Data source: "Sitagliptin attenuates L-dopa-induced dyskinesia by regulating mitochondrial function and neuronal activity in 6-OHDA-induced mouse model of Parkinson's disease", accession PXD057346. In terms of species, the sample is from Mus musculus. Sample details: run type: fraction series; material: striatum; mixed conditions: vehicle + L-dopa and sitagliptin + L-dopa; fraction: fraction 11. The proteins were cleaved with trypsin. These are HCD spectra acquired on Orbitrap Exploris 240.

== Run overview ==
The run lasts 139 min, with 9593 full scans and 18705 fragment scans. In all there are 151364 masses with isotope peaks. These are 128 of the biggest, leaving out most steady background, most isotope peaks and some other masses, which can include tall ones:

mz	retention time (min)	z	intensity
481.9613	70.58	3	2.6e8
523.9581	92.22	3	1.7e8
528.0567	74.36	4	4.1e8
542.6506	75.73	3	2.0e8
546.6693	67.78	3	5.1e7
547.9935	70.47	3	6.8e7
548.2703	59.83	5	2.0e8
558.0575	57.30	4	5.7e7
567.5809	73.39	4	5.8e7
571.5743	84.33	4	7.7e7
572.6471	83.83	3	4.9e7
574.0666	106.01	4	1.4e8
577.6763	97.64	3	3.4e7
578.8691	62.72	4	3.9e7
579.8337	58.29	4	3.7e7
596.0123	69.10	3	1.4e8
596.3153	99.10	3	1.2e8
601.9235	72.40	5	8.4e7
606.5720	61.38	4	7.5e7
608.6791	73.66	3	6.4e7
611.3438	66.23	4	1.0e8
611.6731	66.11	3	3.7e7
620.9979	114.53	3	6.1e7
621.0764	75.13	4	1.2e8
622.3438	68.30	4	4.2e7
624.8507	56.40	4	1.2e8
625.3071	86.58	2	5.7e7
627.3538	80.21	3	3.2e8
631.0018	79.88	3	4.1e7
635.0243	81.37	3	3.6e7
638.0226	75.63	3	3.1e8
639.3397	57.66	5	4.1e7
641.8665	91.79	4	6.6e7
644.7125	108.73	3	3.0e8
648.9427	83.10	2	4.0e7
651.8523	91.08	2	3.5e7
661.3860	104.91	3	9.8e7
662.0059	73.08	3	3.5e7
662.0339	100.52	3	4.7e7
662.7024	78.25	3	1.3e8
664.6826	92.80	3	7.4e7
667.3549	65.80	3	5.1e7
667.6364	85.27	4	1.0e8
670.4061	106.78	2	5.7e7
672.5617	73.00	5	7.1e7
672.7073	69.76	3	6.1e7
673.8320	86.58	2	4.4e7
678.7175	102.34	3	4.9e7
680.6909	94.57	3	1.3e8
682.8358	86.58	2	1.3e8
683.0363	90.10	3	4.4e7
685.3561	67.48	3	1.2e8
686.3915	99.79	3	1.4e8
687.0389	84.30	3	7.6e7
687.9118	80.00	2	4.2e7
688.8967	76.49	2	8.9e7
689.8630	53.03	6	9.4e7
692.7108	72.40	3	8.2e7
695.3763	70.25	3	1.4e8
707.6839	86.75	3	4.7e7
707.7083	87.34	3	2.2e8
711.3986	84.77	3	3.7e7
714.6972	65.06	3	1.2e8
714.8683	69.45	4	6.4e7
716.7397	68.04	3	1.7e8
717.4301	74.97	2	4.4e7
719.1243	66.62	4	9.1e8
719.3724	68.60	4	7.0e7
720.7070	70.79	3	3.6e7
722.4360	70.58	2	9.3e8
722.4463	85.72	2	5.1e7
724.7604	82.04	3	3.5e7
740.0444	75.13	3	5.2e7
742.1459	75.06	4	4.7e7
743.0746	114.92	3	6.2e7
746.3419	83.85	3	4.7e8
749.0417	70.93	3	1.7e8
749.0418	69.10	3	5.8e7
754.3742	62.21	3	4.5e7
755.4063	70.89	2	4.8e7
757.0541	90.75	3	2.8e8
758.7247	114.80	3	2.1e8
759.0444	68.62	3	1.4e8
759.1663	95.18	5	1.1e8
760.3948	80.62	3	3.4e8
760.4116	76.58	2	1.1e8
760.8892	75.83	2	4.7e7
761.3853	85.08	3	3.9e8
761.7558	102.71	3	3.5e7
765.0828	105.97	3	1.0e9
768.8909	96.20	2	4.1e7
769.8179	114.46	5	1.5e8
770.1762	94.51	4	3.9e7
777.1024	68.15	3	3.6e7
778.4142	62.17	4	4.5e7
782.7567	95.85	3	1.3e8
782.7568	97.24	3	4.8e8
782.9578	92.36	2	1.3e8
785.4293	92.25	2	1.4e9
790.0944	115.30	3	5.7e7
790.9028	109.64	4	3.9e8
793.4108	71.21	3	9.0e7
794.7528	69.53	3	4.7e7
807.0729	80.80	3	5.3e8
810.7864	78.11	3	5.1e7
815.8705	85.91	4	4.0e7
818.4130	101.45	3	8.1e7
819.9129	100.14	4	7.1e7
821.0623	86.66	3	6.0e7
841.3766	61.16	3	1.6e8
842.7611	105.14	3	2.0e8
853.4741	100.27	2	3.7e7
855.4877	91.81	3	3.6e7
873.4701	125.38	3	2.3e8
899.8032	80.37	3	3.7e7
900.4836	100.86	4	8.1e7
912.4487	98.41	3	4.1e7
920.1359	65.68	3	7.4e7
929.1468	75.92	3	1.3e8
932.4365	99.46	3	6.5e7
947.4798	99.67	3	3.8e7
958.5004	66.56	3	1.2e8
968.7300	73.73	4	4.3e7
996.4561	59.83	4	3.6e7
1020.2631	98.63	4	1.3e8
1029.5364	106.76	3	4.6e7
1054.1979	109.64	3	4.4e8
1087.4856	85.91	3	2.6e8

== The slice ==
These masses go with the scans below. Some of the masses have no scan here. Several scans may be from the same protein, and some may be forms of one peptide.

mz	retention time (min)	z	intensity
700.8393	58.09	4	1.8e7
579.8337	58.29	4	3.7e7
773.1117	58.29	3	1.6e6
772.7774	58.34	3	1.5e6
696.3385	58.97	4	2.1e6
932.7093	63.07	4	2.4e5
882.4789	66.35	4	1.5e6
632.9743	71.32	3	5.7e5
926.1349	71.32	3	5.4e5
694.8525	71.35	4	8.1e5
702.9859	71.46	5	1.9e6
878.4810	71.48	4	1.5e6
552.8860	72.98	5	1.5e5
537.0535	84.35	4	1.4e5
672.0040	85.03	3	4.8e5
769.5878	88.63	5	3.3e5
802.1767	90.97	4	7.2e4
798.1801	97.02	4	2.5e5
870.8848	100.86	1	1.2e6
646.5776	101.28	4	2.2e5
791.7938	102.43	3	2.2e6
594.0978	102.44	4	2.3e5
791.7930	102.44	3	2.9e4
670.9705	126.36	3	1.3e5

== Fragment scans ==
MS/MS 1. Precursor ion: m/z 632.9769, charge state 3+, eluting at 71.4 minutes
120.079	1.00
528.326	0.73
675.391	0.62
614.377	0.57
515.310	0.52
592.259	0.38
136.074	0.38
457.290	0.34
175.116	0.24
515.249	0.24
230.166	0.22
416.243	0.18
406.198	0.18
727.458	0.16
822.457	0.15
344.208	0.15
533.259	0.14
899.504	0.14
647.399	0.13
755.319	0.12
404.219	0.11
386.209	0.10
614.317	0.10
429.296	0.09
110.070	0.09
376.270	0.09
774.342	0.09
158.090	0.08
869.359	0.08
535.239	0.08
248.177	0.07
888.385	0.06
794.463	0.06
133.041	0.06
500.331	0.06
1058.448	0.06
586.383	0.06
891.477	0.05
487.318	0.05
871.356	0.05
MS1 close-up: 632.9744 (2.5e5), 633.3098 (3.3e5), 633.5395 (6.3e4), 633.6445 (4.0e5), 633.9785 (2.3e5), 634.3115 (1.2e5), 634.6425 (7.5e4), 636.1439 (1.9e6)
Shortlist: {"[TMT6plex]-WVVIGDENYGEGSSR": 0.90}
From: Aconitate hydratase, mitochondrial (Aco2, Q99KI0)
Peak annotations:
136.074,Imm-Y
158.090,y1-NH3
175.116,y1
230.166,intact tag
406.198,y4
416.243,b1
487.318,a2
515.310,b2
535.239,y5
586.383,a3
592.259,y6
614.377,b3
727.458,b4
755.319,y7
869.359,y8
899.504,b6

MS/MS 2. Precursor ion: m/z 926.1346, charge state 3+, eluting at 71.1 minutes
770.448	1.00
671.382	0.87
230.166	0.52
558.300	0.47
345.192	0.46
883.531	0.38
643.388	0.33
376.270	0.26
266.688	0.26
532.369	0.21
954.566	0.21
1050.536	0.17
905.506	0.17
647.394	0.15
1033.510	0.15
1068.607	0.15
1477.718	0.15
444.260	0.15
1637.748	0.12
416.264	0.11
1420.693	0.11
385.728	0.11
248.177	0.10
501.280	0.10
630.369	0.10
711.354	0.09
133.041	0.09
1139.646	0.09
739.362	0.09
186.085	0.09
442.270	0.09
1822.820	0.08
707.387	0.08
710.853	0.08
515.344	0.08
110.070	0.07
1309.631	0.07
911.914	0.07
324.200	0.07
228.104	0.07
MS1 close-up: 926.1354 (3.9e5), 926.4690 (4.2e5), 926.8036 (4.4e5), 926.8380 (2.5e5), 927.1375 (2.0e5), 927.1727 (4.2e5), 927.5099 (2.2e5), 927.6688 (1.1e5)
Shortlist: {"[TMT6plex]-DVGGIVLANAC[Carbamidomethyl]GPC[Carbamidomethyl]IGQW[Dioxidation]DRK[TMT6plex]": 0.85, "something unlisted": 0.15}
From: Aconitate hydratase, mitochondrial (Aco2, Q99KI0)
Peak annotations:
133.041,Imm-C(cam)
186.085,AN internal
230.166,intact tag
266.688,y2²⁺
324.200,y3²⁺
345.192,b1
376.270,y1
416.264,a2
444.260,b2
501.280,b3
515.344,y2-NH3
532.369,y2
558.300,b4
630.369,y3-NH3
643.388,a5
647.394,y3
671.382,b5
710.853,y9²⁺
711.354,y9²⁺ 13C
739.362,y10²⁺
770.448,b6
883.531,b7
911.914,y13²⁺
954.566,b8
1033.510,y6-NH3
1050.536,y6
1068.607,b9
1139.646,b10
1420.693,y9
1477.718,y10
1637.748,y11
1822.820,y13

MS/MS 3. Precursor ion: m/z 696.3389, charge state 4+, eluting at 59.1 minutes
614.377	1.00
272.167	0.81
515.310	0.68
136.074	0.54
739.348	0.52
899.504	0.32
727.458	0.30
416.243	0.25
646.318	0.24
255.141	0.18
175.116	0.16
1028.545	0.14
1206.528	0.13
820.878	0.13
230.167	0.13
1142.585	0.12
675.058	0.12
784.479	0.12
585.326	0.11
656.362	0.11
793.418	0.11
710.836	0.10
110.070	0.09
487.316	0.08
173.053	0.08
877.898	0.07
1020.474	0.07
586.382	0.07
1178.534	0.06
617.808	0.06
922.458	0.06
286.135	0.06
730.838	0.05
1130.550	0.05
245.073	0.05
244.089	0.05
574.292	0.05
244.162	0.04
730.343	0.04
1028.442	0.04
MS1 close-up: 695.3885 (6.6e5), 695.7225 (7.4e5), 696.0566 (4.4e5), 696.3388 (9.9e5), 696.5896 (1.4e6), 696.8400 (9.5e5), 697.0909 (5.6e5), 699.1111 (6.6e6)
Against scan 1, this peptide measures about 885.42 Da heavier. Recurring here: scan 1's b1, b2, b3, b4, b6 and y1.
Shortlist: {"[TMT6plex]-WVVIGDENYGEGSS[Dehydrated]REHAALEPR": 0.80, "something unlisted": 0.20}
From: Aconitate hydratase, mitochondrial (Aco2, Q99KI0), if the peptide is right
Peak annotations:
110.070,Imm-H
136.074,Imm-Y
173.053,GD internal
175.116,y1
230.167,intact tag
244.089,EN internal
245.073,DE internal
255.141,y2-NH3
272.167,y2
286.135,IGD internal
416.243,b1
487.316,a2
515.310,b2
574.292,y10²⁺
585.326,y5
586.382,a3
614.377,b3
617.808,y11²⁺
646.318,y12²⁺
656.362,y6
710.836,y13²⁺
727.458,b4
730.343,y14-H2O²⁺
730.838,y14-NH3²⁺
739.348,y14²⁺
784.479,b5
793.418,y7
820.878,y15²⁺
877.898,y16²⁺
899.504,b6
922.458,y8
1028.442,y19²⁺
1028.545,b7
1130.550,y10-NH3
1142.585,b8

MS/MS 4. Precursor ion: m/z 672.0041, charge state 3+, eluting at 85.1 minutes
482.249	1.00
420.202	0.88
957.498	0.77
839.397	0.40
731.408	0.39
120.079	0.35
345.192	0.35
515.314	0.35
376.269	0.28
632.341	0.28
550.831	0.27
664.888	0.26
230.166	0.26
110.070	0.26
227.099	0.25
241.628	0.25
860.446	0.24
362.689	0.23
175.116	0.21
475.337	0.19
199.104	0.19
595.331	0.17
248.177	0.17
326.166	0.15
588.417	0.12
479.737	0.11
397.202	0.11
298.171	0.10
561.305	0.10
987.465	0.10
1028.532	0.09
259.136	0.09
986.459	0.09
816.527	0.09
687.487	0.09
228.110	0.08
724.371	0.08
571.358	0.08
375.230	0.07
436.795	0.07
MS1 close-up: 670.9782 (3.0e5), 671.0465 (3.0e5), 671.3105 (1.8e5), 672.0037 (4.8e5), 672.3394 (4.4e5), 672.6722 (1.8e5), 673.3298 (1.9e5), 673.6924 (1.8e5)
Shortlist: {"[TMT6plex]-N[Deamidated]HIEDFAPEVAWVTR": 0.99}
From: Bifunctional glutamate/proline--tRNA ligase (Eprs1, Q8CGC7)
Peak annotations:
110.070,Imm-H
120.079,Imm-F
175.116,y1
199.104,PE-CO internal
227.099,PE internal
230.166,intact tag
241.628,b2²⁺
259.136,y2-NH3
298.171,b3²⁺
326.166,PEV internal
345.192,b1
362.689,b4²⁺
375.230,y3
397.202,APEV internal
420.202,b5²⁺
482.249,b2
561.305,y4
595.331,b3
632.341,y5
724.371,b4
731.408,y6
839.397,b5
860.446,y7
957.498,y8
986.459,b6
987.465,b6 13C
1028.532,y9

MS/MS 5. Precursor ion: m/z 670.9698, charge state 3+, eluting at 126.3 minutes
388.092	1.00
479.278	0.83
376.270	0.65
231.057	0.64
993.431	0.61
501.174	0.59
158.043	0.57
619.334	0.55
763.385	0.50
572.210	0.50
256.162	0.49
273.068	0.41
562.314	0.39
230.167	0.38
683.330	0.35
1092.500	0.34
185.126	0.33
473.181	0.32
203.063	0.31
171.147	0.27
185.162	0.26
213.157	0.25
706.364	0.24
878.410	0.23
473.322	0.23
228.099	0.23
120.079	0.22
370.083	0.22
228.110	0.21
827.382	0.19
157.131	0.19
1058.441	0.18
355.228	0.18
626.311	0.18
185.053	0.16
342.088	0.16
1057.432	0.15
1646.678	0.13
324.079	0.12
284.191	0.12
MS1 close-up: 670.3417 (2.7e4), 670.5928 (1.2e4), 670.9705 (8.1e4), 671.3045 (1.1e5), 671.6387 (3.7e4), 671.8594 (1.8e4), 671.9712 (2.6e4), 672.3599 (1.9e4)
Shortlist: unknown

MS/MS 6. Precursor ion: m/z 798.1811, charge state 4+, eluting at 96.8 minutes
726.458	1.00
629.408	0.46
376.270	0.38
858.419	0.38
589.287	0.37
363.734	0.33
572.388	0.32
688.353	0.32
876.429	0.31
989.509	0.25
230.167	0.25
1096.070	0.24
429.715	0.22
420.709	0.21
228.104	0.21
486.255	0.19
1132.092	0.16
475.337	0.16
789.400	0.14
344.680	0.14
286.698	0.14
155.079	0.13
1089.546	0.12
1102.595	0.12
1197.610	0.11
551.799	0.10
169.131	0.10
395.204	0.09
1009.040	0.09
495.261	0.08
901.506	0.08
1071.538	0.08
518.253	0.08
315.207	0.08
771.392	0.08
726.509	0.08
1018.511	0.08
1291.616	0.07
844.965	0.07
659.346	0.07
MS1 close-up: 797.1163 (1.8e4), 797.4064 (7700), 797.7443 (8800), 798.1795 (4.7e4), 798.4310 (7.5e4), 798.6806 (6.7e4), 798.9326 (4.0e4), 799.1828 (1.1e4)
Shortlist: {"[TMT6plex]-AGC[Carbamidomethyl]AVTSLLASELTK[TMT6plex]DDAMAPGPVK[TMT6plex]": 0.99}
From: Protein diaphanous homolog 1 (Diaph1, O08808)
Peak annotations:
155.079,PG internal
230.167,intact tag
286.698,y3²⁺
315.207,y4²⁺
363.734,y5²⁺
376.270,y1
475.337,y2
518.253,b3
572.388,y3
589.287,b4
629.408,y4
659.346,K[TMT6plex]DDA internal
688.353,b5
726.458,y5
771.392,b6-H2O
789.400,b6
858.419,b7-H2O
876.429,b7
989.509,b8
1009.040,y15²⁺
1096.070,b17²⁺
1102.595,b9

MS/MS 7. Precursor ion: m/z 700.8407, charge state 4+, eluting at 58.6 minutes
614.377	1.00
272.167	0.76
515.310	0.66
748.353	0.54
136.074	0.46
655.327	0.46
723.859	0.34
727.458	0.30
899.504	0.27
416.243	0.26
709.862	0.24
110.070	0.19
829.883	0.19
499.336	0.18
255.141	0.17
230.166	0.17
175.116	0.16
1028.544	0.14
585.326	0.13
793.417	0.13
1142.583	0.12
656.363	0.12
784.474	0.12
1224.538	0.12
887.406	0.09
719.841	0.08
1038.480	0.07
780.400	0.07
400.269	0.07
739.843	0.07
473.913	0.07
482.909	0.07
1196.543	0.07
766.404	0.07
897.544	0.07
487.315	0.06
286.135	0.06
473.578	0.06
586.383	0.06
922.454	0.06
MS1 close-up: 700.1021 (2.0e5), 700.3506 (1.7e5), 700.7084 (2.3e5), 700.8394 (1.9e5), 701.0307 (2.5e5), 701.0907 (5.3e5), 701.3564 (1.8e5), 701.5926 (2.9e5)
Relative to scan 1, the neutral mass is about 903.42 Da heavier. Shared peaks include that scan's b1, b2, b3, b4, b6 and y1.
Shortlist: {"[TMT6plex]-WVVIGDENYGEGSSREHAALEPR": 0.99}
From: Aconitate hydratase, mitochondrial (Aco2, Q99KI0)
Peak annotations:
110.070,Imm-H
136.074,Imm-Y
175.116,y1
230.166,intact tag
255.141,y2-NH3
272.167,y2
286.135,IGD internal
416.243,b1
487.315,a2
515.310,b2
585.326,y5
586.383,a3
614.377,b3
655.327,y12²⁺
656.363,y6
719.841,y13²⁺
727.458,b4
739.843,y14-NH3²⁺
748.353,y14²⁺
784.474,b5
793.417,y7
829.883,y15²⁺
899.504,b6
922.454,y8
1028.544,b7
1142.583,b8

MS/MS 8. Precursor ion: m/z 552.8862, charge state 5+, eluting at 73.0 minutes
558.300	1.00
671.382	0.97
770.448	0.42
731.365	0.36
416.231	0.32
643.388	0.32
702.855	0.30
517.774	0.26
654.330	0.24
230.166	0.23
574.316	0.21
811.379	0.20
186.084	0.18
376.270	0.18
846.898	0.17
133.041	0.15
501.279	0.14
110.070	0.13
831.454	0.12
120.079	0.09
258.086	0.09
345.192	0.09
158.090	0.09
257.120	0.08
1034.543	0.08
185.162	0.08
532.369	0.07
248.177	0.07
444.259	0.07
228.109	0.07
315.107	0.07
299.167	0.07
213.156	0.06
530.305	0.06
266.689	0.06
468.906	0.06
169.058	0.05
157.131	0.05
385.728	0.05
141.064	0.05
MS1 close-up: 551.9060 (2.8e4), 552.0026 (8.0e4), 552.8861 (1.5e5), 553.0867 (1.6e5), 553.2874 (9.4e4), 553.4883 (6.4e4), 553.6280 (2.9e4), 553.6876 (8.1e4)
Compared with scan 2, the neutral mass is about 15.99 Da lighter. Shared peaks include that scan's b2, b3, b4, b5, b6, y1, y2 and y2²⁺. Moved by the same mass, divided by the ion's charge: scan 2's y6 to 1034.543, y9²⁺ to 702.855, y10²⁺ to 731.365.
Shortlist: {"[TMT6plex]-DVGGIVLANAC[Carbamidomethyl]GPC[Carbamidomethyl]IGQW[Oxidation]DRK[TMT6plex]": 0.70, "something unlisted": 0.30}
From: Aconitate hydratase, mitochondrial (Aco2, Q99KI0), if the peptide is right
Peak annotations:
133.041,Imm-C(cam)
158.090,AN-CO internal
185.162,IV-CO internal
186.084,AN internal
213.156,IV internal
230.166,intact tag
257.120,ANA internal
258.086,PC[Carbamidomethyl] internal
266.689,y2²⁺
299.167,LAN internal
315.107,C[Carbamidomethyl]GP internal
345.192,b1
376.270,y1
416.231,y4-H2O²⁺
444.259,b2
468.906,y9³⁺
501.279,b3
517.774,y6²⁺
530.305,a4
532.369,y2
558.300,b4
574.316,y7²⁺
643.388,a5
654.330,y8²⁺
671.382,b5
702.855,y9²⁺
731.365,y10²⁺
770.448,b6
811.379,y11²⁺
831.454,y4-H2O
846.898,y12²⁺
1034.543,y6

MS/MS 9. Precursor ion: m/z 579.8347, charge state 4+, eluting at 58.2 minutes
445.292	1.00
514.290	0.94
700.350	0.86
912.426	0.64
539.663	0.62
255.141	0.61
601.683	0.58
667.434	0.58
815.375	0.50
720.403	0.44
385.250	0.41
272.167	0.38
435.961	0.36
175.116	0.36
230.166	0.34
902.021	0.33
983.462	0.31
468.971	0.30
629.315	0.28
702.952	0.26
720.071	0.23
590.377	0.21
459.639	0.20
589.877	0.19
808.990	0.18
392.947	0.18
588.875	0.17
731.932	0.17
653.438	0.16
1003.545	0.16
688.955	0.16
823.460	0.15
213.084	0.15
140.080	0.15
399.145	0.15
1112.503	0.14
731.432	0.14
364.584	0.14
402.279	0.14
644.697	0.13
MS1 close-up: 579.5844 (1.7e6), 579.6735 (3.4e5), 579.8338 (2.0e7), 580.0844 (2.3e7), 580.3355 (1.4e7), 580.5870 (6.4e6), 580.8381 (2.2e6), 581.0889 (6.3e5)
Shortlist: {"[TMT6plex]-K[TMT6plex]FK[TMT6plex]LEAPDADELPR": 0.99}
From: Aconitate hydratase, mitochondrial (Aco2, Q99KI0)
Peak annotations:
175.116,y1
213.084,PD internal
230.166,intact tag
255.141,y2-NH3
272.167,y2
364.584,b3³⁺
385.250,y3
399.145,PDAD internal
402.279,b4³⁺
445.292,b5³⁺
468.971,b6³⁺
514.290,y4
539.663,b8³⁺
601.683,b10³⁺
629.315,y5
644.697,b11³⁺
667.434,b5²⁺
700.350,y6
702.952,b6²⁺
808.990,b8²⁺
815.375,y7
902.021,b10²⁺
912.426,y8
983.462,y9
1112.503,y10

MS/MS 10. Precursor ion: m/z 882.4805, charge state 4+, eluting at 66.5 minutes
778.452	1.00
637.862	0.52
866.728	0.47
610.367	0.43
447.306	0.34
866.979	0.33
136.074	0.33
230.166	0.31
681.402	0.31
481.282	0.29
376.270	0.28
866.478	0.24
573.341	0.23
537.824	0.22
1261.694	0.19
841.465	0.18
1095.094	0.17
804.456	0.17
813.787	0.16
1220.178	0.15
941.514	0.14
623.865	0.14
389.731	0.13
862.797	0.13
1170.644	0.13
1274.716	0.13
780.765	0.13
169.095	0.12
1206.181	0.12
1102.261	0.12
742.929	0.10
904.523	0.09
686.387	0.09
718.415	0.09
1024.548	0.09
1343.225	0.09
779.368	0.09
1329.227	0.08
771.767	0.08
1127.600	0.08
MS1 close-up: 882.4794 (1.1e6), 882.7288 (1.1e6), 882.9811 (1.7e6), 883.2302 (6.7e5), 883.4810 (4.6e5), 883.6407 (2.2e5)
Shortlist: {"[TMT6plex]-SGK[TMT6plex]TELAEPIAIRPTSETVM[Oxidation]YPAYAK[TMT6plex]": 0.99}
From: Bifunctional glutamate/proline--tRNA ligase (Eprs1, Q8CGC7)
Peak annotations:
136.074,Imm-Y
169.095,PA internal
230.166,intact tag
376.270,y1
389.731,y5²⁺
447.306,y2
481.282,b5²⁺
537.824,b6²⁺
573.341,b7²⁺
610.367,y3
637.862,b8²⁺
681.402,y4
686.387,b9²⁺
742.929,b10²⁺
778.452,y5
780.765,b18³⁺
813.787,b19³⁺
862.797,b20³⁺
866.478,precursor-CH4SO⁴⁺
866.728,precursor-CH4SO⁴⁺ 13C
866.979,precursor-CH4SO⁴⁺ 13C2
904.523,b13-NH3²⁺
941.514,y6
1024.548,y7-CH4SO
1170.644,b18²⁺
1220.178,b19²⁺
1274.716,b8

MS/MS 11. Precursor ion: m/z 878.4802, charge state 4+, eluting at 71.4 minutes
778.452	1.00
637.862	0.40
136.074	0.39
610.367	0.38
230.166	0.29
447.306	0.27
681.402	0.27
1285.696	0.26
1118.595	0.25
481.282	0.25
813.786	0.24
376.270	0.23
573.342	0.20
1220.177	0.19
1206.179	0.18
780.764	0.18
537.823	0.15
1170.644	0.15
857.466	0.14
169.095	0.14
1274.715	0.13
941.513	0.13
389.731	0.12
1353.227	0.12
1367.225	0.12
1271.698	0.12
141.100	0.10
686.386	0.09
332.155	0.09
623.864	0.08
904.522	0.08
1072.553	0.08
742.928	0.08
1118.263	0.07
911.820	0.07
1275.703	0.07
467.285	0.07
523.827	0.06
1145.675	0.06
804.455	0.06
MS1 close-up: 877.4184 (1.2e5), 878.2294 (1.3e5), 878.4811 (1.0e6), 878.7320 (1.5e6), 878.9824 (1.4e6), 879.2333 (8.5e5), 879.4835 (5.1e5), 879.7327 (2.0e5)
Compared with scan 10, this peptide measures about 16.00 Da lighter. Shared peaks include that scan's b19³⁺, y1, y2, y3, y4, y5, y5²⁺ and y6. Moved by the same mass, divided by the ion's charge: that scan's b20³⁺ to 857.466.
Shortlist: {"[TMT6plex]-SGK[TMT6plex]TELAEPIAIRPTSETVMYPAYAK[TMT6plex]": 0.99}
From: Bifunctional glutamate/proline--tRNA ligase (Eprs1, Q8CGC7)
Peak annotations:
136.074,Imm-Y
141.100,PA-CO internal
169.095,PA internal
230.166,intact tag
332.155,YPA internal
376.270,y1
389.731,y5²⁺
447.306,y2
481.282,b5²⁺
537.823,b6²⁺
573.342,b7²⁺
610.367,y3
637.862,b8²⁺
681.402,y4
686.386,b9²⁺
742.928,b10²⁺
778.452,y5
780.764,b18³⁺
813.786,b19³⁺
857.466,b20³⁺
904.522,b13-NH3²⁺
911.820,b21³⁺
941.513,y6
1072.553,y7
1145.675,b7
1170.644,b18²⁺
1220.177,b19²⁺
1274.715,b8
1285.696,b20²⁺
1367.225,b21²⁺

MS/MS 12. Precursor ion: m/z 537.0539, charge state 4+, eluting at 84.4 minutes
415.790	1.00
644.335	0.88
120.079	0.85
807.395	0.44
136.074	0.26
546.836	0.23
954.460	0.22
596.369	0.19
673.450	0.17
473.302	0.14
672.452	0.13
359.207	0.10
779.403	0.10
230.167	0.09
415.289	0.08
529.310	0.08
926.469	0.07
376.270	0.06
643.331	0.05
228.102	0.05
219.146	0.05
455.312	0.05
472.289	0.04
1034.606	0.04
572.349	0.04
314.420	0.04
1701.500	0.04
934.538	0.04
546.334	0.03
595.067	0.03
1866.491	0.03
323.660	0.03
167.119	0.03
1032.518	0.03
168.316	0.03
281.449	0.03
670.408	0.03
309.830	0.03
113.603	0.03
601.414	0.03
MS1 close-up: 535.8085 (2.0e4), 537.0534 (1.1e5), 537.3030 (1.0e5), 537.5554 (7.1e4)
Shortlist: {"[TMT6plex]-ELGDYFVFDPK[TMT6plex]K[TMT6plex]": 0.99}
From: Protein diaphanous homolog 1 (Diaph1, O08808)
Peak annotations:
120.079,Imm-F
136.074,Imm-Y
230.167,intact tag
359.207,b1
376.270,y1
415.790,y3²⁺
455.312,PK[TMT6plex] internal
472.289,b2
473.302,y4²⁺
529.310,b3
546.836,y5²⁺
596.369,y6²⁺
644.335,b4
779.403,a5
807.395,b5
926.469,a6
954.460,b6

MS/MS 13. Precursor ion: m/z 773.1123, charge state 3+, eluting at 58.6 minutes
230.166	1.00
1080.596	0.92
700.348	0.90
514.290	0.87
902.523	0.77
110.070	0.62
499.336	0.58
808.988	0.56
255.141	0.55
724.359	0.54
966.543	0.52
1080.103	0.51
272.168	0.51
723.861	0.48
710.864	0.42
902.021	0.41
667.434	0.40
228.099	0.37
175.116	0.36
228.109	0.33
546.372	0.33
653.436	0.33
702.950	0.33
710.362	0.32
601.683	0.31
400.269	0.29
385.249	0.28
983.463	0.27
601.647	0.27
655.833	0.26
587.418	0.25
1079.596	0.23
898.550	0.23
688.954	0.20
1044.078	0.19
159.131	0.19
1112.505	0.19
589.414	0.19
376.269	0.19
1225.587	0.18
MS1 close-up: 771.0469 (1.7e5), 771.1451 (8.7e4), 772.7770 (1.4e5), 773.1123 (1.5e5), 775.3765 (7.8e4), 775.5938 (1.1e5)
Shortlist: {"[TMT6plex]-K[TMT6plex]FK[TMT6plex]LEAPDADELPR with an M+1 precursor": 0.99}
From: Aconitate hydratase, mitochondrial (Aco2, Q99KI0)
Peak annotations:
175.116,y1
230.166,intact tag
255.141,y2-NH3
272.168,y2
385.249,y3
514.290,y4
546.372,b3²⁺
587.418,b1
667.434,b5²⁺
700.348,y6
702.950,b6²⁺
808.988,b8²⁺
902.021,b10²⁺
902.523,b10²⁺ 13C
966.543,b11²⁺
983.463,y9
1112.505,y10
1225.587,y11

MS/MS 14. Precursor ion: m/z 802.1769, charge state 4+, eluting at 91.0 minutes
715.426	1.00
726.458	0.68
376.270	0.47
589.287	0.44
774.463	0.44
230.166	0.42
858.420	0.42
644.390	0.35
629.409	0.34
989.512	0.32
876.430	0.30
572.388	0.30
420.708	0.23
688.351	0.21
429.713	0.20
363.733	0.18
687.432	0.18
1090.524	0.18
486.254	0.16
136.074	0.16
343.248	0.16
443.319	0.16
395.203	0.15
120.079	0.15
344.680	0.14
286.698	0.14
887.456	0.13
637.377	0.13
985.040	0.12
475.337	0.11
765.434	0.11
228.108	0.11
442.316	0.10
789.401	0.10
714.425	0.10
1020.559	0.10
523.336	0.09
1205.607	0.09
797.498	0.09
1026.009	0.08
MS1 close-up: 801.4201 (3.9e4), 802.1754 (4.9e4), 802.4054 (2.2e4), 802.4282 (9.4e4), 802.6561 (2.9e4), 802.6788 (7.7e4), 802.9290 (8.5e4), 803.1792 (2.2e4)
Against scan 6, the neutral mass is about 15.98 Da heavier. Shared peaks include scan 6's b8, y1, y2, y3, y3²⁺, y4, y5 and y5²⁺.
Shortlist: {"[TMT6plex]-AGC[Carbamidomethyl]AVTSLLASELTK[TMT6plex]DDAM[Oxidation]APGPVK[TMT6plex]": 0.90}
From: Protein diaphanous homolog 1 (Diaph1, O08808)
Peak annotations:
230.166,intact tag
286.698,y3²⁺
363.733,y5²⁺
376.270,y1
475.337,y2
572.388,y3
589.287,b4
629.409,y4
688.351,b5
726.458,y5
789.401,b6
797.498,y6
858.420,b7-H2O
876.430,b7
989.512,b8

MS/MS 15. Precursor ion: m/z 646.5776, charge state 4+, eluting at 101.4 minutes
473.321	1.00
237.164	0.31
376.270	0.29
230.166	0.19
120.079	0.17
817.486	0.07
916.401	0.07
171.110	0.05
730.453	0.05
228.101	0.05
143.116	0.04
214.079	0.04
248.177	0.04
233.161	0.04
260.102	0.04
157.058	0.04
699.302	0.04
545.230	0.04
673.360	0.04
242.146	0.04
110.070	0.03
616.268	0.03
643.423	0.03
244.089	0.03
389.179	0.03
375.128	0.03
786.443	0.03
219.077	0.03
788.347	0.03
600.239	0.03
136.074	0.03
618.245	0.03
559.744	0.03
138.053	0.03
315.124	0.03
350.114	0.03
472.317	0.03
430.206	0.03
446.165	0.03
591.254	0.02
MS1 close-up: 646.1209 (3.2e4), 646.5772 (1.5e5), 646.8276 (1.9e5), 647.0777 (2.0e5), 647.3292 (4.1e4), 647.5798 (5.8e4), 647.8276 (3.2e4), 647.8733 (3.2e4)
Shortlist: {"VAMQDATAQMAM[Oxidation]LQFISSGLPK[TMT6plex]": 0.85, "VAMQDATAQM[Oxidation]AMLQFISSGLPK[TMT6plex]": 0.15}
From: Aconitate hydratase, mitochondrial (Aco2, Q99KI0)
Peak annotations under the best match:
120.079,Imm-F
143.116,a2
171.110,b2
219.077,AM[Oxidation] internal
230.166,intact tag
237.164,y2²⁺
242.146,LQ internal
244.089,QD internal
260.102,MQ internal
315.124,QDA internal
350.114,MAM[Oxidation] internal
375.128,MQD internal
376.270,y1
389.179,M[Oxidation]LQ internal
430.206,b4
446.165,AMQD internal
473.321,y2
545.230,b5
616.268,b6
643.423,y4
699.302,b7-H2O
730.453,y5
788.347,b8
817.486,y6
916.401,b9

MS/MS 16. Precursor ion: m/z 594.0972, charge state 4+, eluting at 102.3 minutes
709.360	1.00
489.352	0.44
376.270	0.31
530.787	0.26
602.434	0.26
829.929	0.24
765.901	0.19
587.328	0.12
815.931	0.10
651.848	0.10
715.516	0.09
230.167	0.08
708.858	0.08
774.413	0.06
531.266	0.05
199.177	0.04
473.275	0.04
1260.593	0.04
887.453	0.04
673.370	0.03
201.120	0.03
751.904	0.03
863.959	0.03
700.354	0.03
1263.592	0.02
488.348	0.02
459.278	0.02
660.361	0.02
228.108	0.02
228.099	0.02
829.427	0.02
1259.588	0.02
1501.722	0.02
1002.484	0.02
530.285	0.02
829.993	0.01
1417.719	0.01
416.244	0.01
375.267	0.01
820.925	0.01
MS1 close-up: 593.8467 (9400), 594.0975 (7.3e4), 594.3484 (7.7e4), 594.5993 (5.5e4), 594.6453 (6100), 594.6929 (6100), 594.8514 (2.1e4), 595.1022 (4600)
Shortlist: {"[TMT6plex]-WDGK[TMT6plex]DLEDLQILIK[TMT6plex]": 0.99}
From: Aconitate hydratase, mitochondrial (Aco2, Q99KI0)
Peak annotations:
230.167,intact tag
376.270,y1
416.244,b1
473.275,b4²⁺
489.352,y2
530.787,b5²⁺
531.266,b2
587.328,b6²⁺
602.434,y3
651.848,b7²⁺
700.354,b8-H2O²⁺
709.360,b8²⁺
715.516,y4
765.901,b9²⁺
820.925,b10-H2O²⁺
829.929,b10²⁺
1417.719,b8

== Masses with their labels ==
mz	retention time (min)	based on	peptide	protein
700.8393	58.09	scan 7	[TMT6plex]-WVVIGDENYGEGSSREHAALEPR	Aco2
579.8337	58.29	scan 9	[TMT6plex]-K[TMT6plex]FK[TMT6plex]LEAPDADELPR	Aco2
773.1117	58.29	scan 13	[TMT6plex]-K[TMT6plex]FK[TMT6plex]LEAPDADELPR with an M+1 precursor	Aco2
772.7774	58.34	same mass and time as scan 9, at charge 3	[TMT6plex]-K[TMT6plex]FK[TMT6plex]LEAPDADELPR	Aco2
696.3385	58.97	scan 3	[TMT6plex]-WVVIGDENYGEGSS[Dehydrated]REHAALEPR (uncertain)	Aco2, if the peptide is right
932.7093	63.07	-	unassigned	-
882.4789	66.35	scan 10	[TMT6plex]-SGK[TMT6plex]TELAEPIAIRPTSETVM[Oxidation]YPAYAK[TMT6plex]	Eprs1
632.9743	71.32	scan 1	[TMT6plex]-WVVIGDENYGEGSSR	Aco2
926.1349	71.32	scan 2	[TMT6plex]-DVGGIVLANAC[Carbamidomethyl]GPC[Carbamidomethyl]IGQW[Dioxidation]DRK[TMT6plex]	Aco2
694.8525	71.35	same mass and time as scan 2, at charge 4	[TMT6plex]-DVGGIVLANAC[Carbamidomethyl]GPC[Carbamidomethyl]IGQW[Dioxidation]DRK[TMT6plex]	Aco2
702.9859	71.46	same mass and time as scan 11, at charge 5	[TMT6plex]-SGK[TMT6plex]TELAEPIAIRPTSETVMYPAYAK[TMT6plex]	Eprs1
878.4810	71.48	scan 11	[TMT6plex]-SGK[TMT6plex]TELAEPIAIRPTSETVMYPAYAK[TMT6plex]	Eprs1
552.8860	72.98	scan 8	[TMT6plex]-DVGGIVLANAC[Carbamidomethyl]GPC[Carbamidomethyl]IGQW[Oxidation]DRK[TMT6plex] (uncertain)	Aco2, if the peptide is right
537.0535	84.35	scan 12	[TMT6plex]-ELGDYFVFDPK[TMT6plex]K[TMT6plex]	Diaph1
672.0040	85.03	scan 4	[TMT6plex]-N[Deamidated]HIEDFAPEVAWVTR	Eprs1
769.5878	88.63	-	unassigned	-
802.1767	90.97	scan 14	[TMT6plex]-AGC[Carbamidomethyl]AVTSLLASELTK[TMT6plex]DDAM[Oxidation]APGPVK[TMT6plex]	Diaph1
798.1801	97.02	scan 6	[TMT6plex]-AGC[Carbamidomethyl]AVTSLLASELTK[TMT6plex]DDAMAPGPVK[TMT6plex]	Diaph1
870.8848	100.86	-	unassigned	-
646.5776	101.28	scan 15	VAMQDATAQMAM[Oxidation]LQFISSGLPK[TMT6plex] (site uncertain)	Aco2
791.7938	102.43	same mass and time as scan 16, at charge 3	[TMT6plex]-WDGK[TMT6plex]DLEDLQILIK[TMT6plex]	Aco2
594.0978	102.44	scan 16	[TMT6plex]-WDGK[TMT6plex]DLEDLQILIK[TMT6plex]	Aco2
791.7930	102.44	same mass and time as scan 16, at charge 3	[TMT6plex]-WDGK[TMT6plex]DLEDLQILIK[TMT6plex]	Aco2
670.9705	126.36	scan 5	unassigned	-

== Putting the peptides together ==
- Scans 1, 2, 7, 9, 13, 15 and 16: 6 peptides of Aconitate hydratase, mitochondrial (Aco2, Q99KI0). These scans cover residues 96-117, 438-458, 521-534, 574-587 and 657-679 of its 780 residues. Scans 3 and 8 may belong here too.
- Scans 4, 10 and 11: 2 peptides of Bifunctional glutamate/proline--tRNA ligase (Eprs1, Q8CGC7). These scans cover residues 1092-1132 of its 1512 residues.
- Scans 6, 12 and 14: 2 peptides of Protein diaphanous homolog 1 (Diaph1, O08808). These scans cover residues 1100-1111 and 1208-1232 of its 1255 residues.